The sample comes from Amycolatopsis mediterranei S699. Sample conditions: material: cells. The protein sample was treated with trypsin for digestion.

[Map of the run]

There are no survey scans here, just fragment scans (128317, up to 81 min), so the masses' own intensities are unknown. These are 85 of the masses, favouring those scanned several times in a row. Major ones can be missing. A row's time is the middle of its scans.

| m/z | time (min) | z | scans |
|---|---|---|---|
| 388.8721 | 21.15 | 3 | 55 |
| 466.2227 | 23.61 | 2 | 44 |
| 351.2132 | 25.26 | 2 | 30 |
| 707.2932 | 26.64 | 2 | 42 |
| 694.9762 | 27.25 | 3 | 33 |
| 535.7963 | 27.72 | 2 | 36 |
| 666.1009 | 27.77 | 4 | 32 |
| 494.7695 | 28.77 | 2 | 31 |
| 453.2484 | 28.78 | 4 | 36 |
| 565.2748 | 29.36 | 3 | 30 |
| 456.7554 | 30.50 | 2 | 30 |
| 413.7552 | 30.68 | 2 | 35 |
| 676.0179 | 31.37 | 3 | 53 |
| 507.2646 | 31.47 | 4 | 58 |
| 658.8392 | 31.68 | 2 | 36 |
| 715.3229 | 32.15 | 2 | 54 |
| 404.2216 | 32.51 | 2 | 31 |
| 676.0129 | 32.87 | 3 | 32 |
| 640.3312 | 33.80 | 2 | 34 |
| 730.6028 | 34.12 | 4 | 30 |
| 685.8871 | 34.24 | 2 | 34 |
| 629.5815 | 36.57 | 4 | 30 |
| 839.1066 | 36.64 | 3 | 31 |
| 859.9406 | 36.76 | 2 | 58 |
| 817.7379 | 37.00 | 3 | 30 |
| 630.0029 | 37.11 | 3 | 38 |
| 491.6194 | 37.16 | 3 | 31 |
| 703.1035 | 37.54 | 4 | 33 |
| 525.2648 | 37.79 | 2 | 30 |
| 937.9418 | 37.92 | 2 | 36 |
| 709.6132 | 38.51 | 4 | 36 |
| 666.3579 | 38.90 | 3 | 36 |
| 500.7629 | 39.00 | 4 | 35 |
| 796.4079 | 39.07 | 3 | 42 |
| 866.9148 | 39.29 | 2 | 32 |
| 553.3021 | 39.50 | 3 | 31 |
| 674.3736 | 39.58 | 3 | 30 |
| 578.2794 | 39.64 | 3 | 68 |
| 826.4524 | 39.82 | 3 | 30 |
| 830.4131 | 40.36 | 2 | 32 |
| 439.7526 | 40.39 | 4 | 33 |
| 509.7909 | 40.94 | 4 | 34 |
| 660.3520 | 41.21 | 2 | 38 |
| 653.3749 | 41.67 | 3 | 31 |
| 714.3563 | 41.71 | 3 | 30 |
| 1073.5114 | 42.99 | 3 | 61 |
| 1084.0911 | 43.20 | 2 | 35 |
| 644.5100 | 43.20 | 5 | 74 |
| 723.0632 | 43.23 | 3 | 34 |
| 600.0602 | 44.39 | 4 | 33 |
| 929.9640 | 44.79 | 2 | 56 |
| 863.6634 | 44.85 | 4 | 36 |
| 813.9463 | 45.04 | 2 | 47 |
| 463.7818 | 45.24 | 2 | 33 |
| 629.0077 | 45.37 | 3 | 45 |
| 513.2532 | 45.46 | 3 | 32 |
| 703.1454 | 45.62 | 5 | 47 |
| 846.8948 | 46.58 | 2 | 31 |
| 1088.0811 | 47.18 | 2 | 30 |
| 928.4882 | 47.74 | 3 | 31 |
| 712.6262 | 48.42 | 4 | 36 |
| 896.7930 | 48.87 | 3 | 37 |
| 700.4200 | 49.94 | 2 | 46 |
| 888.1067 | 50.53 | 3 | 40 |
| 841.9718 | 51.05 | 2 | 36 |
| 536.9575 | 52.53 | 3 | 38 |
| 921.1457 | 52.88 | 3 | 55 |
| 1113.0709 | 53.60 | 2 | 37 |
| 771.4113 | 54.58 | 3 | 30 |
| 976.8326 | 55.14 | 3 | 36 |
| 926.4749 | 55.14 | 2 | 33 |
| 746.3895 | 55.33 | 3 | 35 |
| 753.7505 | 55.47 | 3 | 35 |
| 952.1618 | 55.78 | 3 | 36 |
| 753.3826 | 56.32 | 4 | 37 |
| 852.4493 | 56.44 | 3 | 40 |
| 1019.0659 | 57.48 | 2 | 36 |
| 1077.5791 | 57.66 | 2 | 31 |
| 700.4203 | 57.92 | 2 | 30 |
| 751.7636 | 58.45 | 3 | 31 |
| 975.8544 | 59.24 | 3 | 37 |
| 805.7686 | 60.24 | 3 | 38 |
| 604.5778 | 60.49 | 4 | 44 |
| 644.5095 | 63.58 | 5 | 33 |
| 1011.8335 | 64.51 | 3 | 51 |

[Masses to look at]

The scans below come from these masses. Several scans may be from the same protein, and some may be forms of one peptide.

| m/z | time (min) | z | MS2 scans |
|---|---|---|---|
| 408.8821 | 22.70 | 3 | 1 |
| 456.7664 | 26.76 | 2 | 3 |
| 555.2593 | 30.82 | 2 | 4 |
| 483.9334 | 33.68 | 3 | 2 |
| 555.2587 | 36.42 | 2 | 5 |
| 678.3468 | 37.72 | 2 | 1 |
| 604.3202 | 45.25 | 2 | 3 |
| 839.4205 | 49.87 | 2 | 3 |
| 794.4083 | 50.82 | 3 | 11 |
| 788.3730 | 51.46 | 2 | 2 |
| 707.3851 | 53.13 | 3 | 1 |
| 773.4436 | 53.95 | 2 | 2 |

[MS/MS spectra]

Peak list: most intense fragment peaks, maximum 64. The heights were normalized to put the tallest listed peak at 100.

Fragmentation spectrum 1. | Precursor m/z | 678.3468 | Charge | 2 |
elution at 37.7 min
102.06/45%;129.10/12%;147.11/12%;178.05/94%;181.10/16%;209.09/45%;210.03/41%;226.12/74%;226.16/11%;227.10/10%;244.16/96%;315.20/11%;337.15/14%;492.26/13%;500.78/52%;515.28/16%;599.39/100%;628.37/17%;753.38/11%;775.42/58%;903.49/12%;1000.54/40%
Sequence: EPEPQFIEAAPK
Confidence: firm, 99%
Fragment matches:
  102.06 a(1)
  129.10 y(1)-H2O
  147.11 y(1)
  209.09 b(2)-H2O
  226.12 int(PQ)
  226.16 y(2)-H2O
  227.10 b(2)
  244.16 y(2)
  315.20 y(3)
  492.26 y(9)-NH3^2
  500.78 y(9)^2
  515.28 y(5)
  628.37 y(6)
  775.42 y(7)
  903.49 y(8)
  1000.54 y(9)

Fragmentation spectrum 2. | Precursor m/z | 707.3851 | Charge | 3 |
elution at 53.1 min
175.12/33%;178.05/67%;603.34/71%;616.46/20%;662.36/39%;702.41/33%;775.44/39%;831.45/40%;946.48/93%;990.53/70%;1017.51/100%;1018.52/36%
Sequence: APHVSAVITNLADEVTLVDR
Confidence: good, 90%
Fragment matches:
  175.12 y(1)
  603.34 y(5)
  662.36 b(7)
  702.41 y(6)
  775.44 b(8)
  831.45 y(7)
  946.48 y(8)
  990.53 b(10)
  1017.51 y(9)

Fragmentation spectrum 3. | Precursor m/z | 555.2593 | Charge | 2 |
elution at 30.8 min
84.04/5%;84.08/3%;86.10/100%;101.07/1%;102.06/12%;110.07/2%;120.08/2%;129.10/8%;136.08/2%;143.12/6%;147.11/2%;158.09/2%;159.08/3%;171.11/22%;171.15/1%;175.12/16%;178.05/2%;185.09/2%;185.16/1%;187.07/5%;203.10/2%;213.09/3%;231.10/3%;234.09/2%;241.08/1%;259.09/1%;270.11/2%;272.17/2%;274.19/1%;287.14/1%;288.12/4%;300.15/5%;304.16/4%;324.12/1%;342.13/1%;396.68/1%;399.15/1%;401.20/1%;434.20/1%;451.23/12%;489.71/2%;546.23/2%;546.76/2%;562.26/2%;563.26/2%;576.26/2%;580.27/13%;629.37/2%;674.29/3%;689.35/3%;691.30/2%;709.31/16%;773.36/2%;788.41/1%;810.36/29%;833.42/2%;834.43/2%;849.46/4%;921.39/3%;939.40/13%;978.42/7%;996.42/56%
Sequence: IGETEEFER
Confidence: firm, 99%
Fragment matches:
  84.04 imm(E-H2O)
  86.10 imm(L/I)
  102.06 imm(E)
  120.08 imm(F)
  143.12 a(2)
  158.09 y(1)-NH3
  159.08 int(GE-CO)
  171.11 b(2)
  175.12 y(1)
  187.07 int(GE)
  203.10 int(ET-CO)
  213.09 int(ET-H2O)
  231.10 int(ET)
  241.08 int(EE-H2O)
  259.09 int(EE)
  270.11 int(GET-H2O)
  287.14 y(2)-NH3
  288.12 int(GET)
  300.15 b(3)
  304.16 y(2)
  396.68 y(6)-H2O^2
  401.20 b(4)
  434.20 y(3)-NH3
  451.23 y(3)
  489.71 y(8)-H2O^2
  562.26 y(4)-H2O
  580.27 y(4)
  691.30 y(5)-H2O
  709.31 y(5)
  810.36 y(6)
  921.39 y(7)-H2O
  939.40 y(7)
  978.42 y(8)-H2O
  996.42 y(8)

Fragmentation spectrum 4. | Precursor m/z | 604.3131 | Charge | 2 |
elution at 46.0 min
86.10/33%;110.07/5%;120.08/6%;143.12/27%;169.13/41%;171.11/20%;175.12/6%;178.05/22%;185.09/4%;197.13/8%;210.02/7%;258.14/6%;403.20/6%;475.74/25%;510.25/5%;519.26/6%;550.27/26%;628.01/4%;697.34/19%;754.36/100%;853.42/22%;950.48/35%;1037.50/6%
Sequence: GLSPVGFFGNGR
Confidence: firm, 99%
Fragment matches:
  86.10 imm(L/I)
  120.08 imm(F)
  143.12 a(2)
  169.13 int(PV-CO)
  171.11 b(2)
  175.12 y(1)
  185.09 int(SP)
  197.13 int(PV)
  258.14 b(3)
  403.20 y(4)
  475.74 y(9)^2
  510.25 y(10)-H2O^2
  519.26 y(10)^2
  550.27 y(5)
  697.34 y(6)
  754.36 y(7)
  853.42 y(8)
  950.48 y(9)
  1037.50 y(10)

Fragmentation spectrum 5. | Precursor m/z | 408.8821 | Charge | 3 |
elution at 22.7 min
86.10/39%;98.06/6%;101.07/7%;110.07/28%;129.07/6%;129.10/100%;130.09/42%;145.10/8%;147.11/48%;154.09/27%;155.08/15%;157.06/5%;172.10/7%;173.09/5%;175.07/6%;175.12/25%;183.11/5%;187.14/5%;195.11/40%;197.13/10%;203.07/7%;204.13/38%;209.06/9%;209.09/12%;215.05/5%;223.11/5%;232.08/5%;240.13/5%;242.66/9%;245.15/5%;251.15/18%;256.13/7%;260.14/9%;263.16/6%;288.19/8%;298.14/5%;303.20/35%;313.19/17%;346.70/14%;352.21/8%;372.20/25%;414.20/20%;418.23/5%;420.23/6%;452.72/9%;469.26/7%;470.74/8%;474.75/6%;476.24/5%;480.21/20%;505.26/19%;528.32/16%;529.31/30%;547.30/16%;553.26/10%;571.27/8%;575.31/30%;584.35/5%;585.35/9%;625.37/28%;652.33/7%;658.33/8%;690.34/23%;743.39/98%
Sequence: not identified

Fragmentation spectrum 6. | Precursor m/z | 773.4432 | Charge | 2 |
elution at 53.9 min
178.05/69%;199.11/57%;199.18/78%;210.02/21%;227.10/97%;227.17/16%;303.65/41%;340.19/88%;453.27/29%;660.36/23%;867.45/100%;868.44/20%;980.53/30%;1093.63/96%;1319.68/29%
Sequence: LLPELITYEDVLK
Confidence: good, 90%
Fragment matches:
  199.11 int(PE-CO)
  199.18 a(2)
  227.10 int(PE)
  227.17 b(2)
  340.19 int(LPE)
  453.27 b(4)
  660.36 y(11)^2
  867.45 y(7)
  980.53 y(8)
  1093.63 y(9)

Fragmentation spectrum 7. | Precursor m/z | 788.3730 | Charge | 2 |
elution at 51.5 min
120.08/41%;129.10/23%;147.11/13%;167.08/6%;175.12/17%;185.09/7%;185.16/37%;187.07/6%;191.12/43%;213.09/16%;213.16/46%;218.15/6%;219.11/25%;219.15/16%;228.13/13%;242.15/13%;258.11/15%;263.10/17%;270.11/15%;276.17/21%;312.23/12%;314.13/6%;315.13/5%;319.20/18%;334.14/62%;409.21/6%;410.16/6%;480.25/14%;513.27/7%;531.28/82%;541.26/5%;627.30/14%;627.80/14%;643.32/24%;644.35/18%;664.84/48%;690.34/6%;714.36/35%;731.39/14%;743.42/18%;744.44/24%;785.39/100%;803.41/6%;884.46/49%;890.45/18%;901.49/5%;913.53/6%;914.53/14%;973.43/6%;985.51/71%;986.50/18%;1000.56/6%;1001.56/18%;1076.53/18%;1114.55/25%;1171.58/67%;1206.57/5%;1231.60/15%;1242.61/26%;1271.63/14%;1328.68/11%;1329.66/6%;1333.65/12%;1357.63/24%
Sequence: AFDAGETVAAYAYAR
Confidence: firm, 99%
Fragment matches:
  120.08 imm(F)
  175.12 y(1)
  187.07 int(DA)
  191.12 a(2)
  219.11 b(2)
  242.15 int(VAA)
  258.11 int(AGE)
  263.10 int(FD)
  334.14 b(3)
  409.21 y(3)
  480.25 y(4)
  643.32 y(5)
  714.36 y(6)
  785.39 y(7)
  884.46 y(8)
  985.51 y(9)
  1114.55 y(10)
  1171.58 y(11)
  1242.61 y(12)
  1357.63 y(13)
Likely interfering peptide: IVVQTSEAEETTASGLVIPDTAK, 3+, precursor 787.08. Ions: y(1) 147.11, b(2) 213.16, y(2) 218.15, b(3) 312.23, y(3) 319.20, y(5) 531.28, y(7) 743.42, y(9) 913.53, y(10) 1000.56

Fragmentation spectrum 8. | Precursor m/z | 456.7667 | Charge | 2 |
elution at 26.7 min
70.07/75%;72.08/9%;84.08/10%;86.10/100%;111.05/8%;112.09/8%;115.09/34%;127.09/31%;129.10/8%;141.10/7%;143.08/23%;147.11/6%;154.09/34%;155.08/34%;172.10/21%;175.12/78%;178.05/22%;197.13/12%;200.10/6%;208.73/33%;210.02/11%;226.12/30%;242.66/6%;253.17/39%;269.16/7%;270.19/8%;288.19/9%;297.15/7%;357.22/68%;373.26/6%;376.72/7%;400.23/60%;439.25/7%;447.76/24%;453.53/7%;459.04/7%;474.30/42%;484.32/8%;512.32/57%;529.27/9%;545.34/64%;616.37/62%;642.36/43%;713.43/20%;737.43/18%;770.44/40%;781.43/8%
Sequence: AAGPAATVVR
Confidence: firm, 99%
Fragment matches:
  70.07 imm(P)
  72.08 imm(V)
  112.09 imm(R-NH3)
  115.09 a(2)
  127.09 int(GP-CO)
  143.08 b(2)
  155.08 int(GP)
  175.12 y(1)
  200.10 b(3)
  226.12 int(AGP)
  269.16 a(4)
  297.15 b(4)
  357.22 y(7)^2
  373.26 y(3)
  376.72 y(8)-H2O^2
  447.76 precursor-H2O^2
  474.30 y(4)
  545.34 y(5)
  616.37 y(6)
  713.43 y(7)
  770.44 y(8)
Likely interfering peptide: IRLEPQR, 2+, precursor 456.27. Ions: b(2) 270.19, y(3) 400.23, b(4) 512.32, y(4) 529.27, y(5) 642.36, b(6) 737.43

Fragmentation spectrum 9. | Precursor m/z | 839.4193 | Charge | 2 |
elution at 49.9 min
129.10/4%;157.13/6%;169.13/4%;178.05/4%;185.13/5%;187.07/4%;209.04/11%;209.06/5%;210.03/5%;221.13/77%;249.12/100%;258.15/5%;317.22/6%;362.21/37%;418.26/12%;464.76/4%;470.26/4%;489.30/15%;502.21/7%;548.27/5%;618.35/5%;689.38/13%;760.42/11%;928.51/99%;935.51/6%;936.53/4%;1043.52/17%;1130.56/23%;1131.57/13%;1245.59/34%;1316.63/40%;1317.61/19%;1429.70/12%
Sequence: TFLADSDPAAAEATGLK
Confidence: firm, 99%
Fragment matches:
  129.10 y(1)-H2O
  157.13 int(LA-CO)
  185.13 int(LA)
  187.07 int(AD)
  221.13 a(2)
  249.12 b(2)
  317.22 y(3)
  362.21 b(3)
  418.26 y(4)
  464.76 y(10)^2
  489.30 y(5)
  548.27 b(5)
  618.35 y(6)
  689.38 y(7)
  760.42 y(8)
  928.51 y(10)
  1043.52 y(11)
  1130.56 y(12)
  1245.59 y(13)
  1316.63 y(14)
  1429.70 y(15)

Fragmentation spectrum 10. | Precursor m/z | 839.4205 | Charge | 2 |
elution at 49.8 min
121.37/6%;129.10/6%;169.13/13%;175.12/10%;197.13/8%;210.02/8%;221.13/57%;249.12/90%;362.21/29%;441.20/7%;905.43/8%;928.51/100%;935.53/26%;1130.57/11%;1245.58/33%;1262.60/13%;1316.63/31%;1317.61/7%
Same precursor as scan 9 and at about the same time. Recurring here: scan 9's b(2), b(3), y(10), y(12), y(13) and y(14).
Sequence: TFLADSDPAAAEATGLK
Confidence: good, 90%
Fragment matches:
  129.10 y(1)-H2O
  221.13 a(2)
  249.12 b(2)
  362.21 b(3)
  928.51 y(10)
  1130.57 y(12)
  1245.58 y(13)
  1316.63 y(14)

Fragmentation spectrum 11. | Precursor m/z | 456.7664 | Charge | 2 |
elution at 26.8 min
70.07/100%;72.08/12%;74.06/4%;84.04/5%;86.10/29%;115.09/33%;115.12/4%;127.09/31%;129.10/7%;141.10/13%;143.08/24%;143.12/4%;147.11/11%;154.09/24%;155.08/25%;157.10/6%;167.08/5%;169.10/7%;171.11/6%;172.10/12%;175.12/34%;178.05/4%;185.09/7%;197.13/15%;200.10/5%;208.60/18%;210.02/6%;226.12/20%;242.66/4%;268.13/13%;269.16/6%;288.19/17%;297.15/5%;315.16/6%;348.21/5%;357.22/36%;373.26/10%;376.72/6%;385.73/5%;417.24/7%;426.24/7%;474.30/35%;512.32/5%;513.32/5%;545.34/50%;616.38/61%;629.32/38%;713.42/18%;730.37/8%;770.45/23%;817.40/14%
Same precursor as scan 8 and at about the same time. Shared peaks include scan 8's y(1), y(3), y(4), y(5), y(6), y(7), y(7)^2 and y(8).
Sequence: AAGPAATVVR
Confidence: firm, 99%
Fragment matches:
  70.07 imm(P)
  72.08 imm(V)
  74.06 imm(T)
  115.09 a(2)
  127.09 int(GP-CO)
  141.10 int(PA-CO)
  143.08 b(2)
  155.08 int(GP)
  169.10 int(PA)
  175.12 y(1)
  200.10 b(3)
  226.12 int(AGP)
  269.16 a(4)
  297.15 b(4)
  348.21 y(7)-H2O^2
  357.22 y(7)^2
  373.26 y(3)
  376.72 y(8)-H2O^2
  385.73 y(8)^2
  474.30 y(4)
  545.34 y(5)
  616.38 y(6)
  713.42 y(7)
  770.45 y(8)

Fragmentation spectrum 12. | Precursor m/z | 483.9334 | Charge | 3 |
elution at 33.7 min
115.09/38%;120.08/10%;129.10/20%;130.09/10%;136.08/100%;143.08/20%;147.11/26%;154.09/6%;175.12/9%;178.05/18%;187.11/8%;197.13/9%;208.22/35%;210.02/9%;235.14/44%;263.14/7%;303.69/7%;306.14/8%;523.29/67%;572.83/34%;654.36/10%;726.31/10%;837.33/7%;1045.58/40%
Sequence: AAYVSGPYRPAGLK
Confidence: good, 90%
Fragment matches:
  115.09 a(2)
  129.10 y(1)-H2O
  130.09 y(1)-NH3
  136.08 imm(Y)
  143.08 b(2)
  147.11 y(1)
  187.11 int(VS)
  235.14 int(YV-CO)
  263.14 int(YV)
  306.14 b(3)
  523.29 y(10)^2
  572.83 y(11)^2
  654.36 y(12)^2
  1045.58 y(10)

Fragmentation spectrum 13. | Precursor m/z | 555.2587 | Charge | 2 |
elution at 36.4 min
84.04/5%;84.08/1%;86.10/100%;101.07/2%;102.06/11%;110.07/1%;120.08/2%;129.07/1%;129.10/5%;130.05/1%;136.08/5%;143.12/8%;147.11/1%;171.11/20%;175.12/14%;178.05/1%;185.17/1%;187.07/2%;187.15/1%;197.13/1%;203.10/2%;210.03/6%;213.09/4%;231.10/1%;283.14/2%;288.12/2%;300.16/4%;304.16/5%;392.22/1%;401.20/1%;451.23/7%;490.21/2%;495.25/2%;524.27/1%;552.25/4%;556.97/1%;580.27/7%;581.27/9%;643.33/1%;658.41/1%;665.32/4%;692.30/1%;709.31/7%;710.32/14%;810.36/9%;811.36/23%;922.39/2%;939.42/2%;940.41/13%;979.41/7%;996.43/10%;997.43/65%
Same precursor as scan 3, but 6 min later. Recurring here: scan 3's b(4), y(1), y(2), y(3), y(4), y(5), y(6) and y(8).
Sequence: IGETEEFER
Confidence: firm, 99%
Fragment matches:
  84.04 imm(E-H2O)
  86.10 imm(L/I)
  102.06 imm(E)
  120.08 imm(F)
  143.12 a(2)
  171.11 b(2)
  175.12 y(1)
  187.07 int(GE)
  203.10 int(ET-CO)
  213.09 int(ET-H2O)
  231.10 int(ET)
  288.12 int(GET)
  300.16 b(3)
  304.16 y(2)
  401.20 b(4)
  451.23 y(3)
  580.27 y(4)
  709.31 y(5)
  810.36 y(6)
  922.39 y(7)-NH3
  979.41 y(8)-NH3
  996.43 y(8)

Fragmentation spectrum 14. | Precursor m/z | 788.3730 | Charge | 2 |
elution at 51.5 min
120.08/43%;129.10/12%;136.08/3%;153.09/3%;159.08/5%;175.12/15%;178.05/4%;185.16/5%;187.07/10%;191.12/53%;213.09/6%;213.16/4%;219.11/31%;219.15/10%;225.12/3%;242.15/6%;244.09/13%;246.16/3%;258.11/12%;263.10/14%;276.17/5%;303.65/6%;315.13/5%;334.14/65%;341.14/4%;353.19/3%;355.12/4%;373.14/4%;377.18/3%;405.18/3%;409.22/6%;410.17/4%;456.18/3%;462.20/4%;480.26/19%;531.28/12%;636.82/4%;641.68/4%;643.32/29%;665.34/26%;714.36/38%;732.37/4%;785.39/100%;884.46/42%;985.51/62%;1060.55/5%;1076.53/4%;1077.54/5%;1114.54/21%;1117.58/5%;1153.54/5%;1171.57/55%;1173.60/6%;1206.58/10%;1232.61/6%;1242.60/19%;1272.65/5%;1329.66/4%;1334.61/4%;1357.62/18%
Same precursor as scan 7 and at about the same time. Shared peaks include that scan's y(6), y(7), y(8), y(9), y(10), y(11), y(12) and y(13).
Sequence: AFDAGETVAAYAYAR
Confidence: firm, 99%
Fragment matches:
  120.08 imm(F)
  136.08 imm(Y)
  159.08 int(DA-CO)
  175.12 y(1)
  187.07 int(DA)
  191.12 a(2)
  219.11 b(2)
  242.15 int(VAA)
  244.09 int(DAG)
  246.16 y(2)
  258.11 int(AGE)
  263.10 int(FD)
  334.14 b(3)
  373.14 int(DAGE)
  405.18 b(4)
  409.22 y(3)
  462.20 b(5)
  480.26 y(4)
  643.32 y(5)
  714.36 y(6)
  785.39 y(7)
  884.46 y(8)
  985.51 y(9)
  1114.54 y(10)
  1171.57 y(11)
  1242.60 y(12)
  1357.62 y(13)

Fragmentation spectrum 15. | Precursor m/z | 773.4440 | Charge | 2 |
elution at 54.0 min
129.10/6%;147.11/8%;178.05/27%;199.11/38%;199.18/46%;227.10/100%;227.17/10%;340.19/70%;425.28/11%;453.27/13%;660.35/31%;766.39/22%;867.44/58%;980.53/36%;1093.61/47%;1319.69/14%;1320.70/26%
Same precursor as scan 6 and at about the same time. Shared peaks include that scan's b(2), b(4), y(7), y(8) and y(11)^2.
Sequence: LLPELITYEDVLK
Confidence: firm, 99%
Fragment matches:
  129.10 y(1)-H2O
  147.11 y(1)
  199.11 int(PE-CO)
  199.18 a(2)
  227.10 int(PE)
  227.17 b(2)
  340.19 int(LPE)
  425.28 a(4)
  453.27 b(4)
  660.35 y(11)^2
  766.39 y(6)
  867.44 y(7)
  980.53 y(8)
  1093.61 y(9)
  1319.69 y(11)

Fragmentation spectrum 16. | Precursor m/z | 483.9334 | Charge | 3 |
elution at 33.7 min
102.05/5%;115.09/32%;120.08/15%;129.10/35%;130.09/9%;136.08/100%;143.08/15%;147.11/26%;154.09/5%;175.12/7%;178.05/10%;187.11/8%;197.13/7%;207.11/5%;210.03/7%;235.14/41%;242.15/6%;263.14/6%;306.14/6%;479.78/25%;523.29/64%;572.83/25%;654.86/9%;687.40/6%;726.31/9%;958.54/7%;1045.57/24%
Same precursor as scan 12 and at about the same time. Shared peaks include that scan's b(2), b(3), y(1), y(10), y(10)^2 and y(11)^2.
Sequence: AAYVSGPYRPAGLK
Confidence: good, 90%
Fragment matches:
  115.09 a(2)
  129.10 y(1)-H2O
  130.09 y(1)-NH3
  136.08 imm(Y)
  143.08 b(2)
  147.11 y(1)
  187.11 int(VS)
  235.14 int(YV-CO)
  242.15 int(AGL)
  263.14 int(YV)
  306.14 b(3)
  479.78 y(9)^2
  523.29 y(10)^2
  572.83 y(11)^2
  958.54 y(9)
  1045.57 y(10)

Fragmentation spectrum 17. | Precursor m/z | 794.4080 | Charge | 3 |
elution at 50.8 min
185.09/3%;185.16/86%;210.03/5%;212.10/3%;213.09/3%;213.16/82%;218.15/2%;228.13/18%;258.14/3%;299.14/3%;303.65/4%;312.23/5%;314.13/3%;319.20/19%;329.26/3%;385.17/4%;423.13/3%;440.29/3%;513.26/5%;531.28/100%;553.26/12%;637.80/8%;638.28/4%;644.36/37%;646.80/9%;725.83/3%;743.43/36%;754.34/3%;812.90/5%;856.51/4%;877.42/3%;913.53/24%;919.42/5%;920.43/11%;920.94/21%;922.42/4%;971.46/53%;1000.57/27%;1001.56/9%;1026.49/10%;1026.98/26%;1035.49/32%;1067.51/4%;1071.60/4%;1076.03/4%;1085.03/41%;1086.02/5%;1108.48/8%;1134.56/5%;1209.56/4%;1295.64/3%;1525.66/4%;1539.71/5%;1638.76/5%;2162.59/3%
Sequence: no confident match

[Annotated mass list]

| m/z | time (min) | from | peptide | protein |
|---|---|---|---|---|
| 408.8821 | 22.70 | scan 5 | no label | - |
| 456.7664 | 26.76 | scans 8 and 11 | AAGPAATVVR | DNA segregation ATPase FtsK/SpoIIIE (A0A9R0NRF2) |
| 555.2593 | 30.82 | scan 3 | IGETEEFER | DUF3151 domain-containing protein (A0A9R0P7S9) |
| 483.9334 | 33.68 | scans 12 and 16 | AAYVSGPYRPAGLK | DNA segregation ATPase FtsK/SpoIIIE (A0A9R0NRF2) |
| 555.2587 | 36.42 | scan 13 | IGETEEFER | DUF3151 domain-containing protein (A0A9R0P7S9) |
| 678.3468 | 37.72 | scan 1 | EPEPQFIEAAPK | DNA segregation ATPase FtsK/SpoIIIE (A0A9R0NRF2) |
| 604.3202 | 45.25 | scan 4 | GLSPVGFFGNGR | DNA segregation ATPase FtsK/SpoIIIE (A0A9R0NRF2) |
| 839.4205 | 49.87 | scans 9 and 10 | TFLADSDPAAAEATGLK | DUF3151 domain-containing protein (A0A9R0P7S9) |
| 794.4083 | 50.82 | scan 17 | no label | - |
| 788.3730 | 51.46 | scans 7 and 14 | AFDAGETVAAYAYAR | DUF3151 domain-containing protein (A0A9R0P7S9) |
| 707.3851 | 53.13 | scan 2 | APHVSAVITNLADEVTLVDR | DNA segregation ATPase FtsK/SpoIIIE (A0A9R0NRF2) |
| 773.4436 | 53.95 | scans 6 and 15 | LLPELITYEDVLK | DNA segregation ATPase FtsK/SpoIIIE (A0A9R0NRF2) |

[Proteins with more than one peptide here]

- Scans 1, 2, 4, 6, 8, 11, 12, 15 and 16: 6 peptides of DNA segregation ATPase FtsK/SpoIIIE (RAM_03670, A0A9R0NRF2). These scans cover residues 528-547, 692-715, 733-744, 801-812 and 1088-1100 of its 1337 residues.
- Scans 3, 7, 9, 10, 13 and 14: 3 peptides of DUF3151 domain-containing protein (RAM_46710, A0A9R0P7S9). These scans cover residues 50-64, 109-117 and 120-136 of its 136 residues.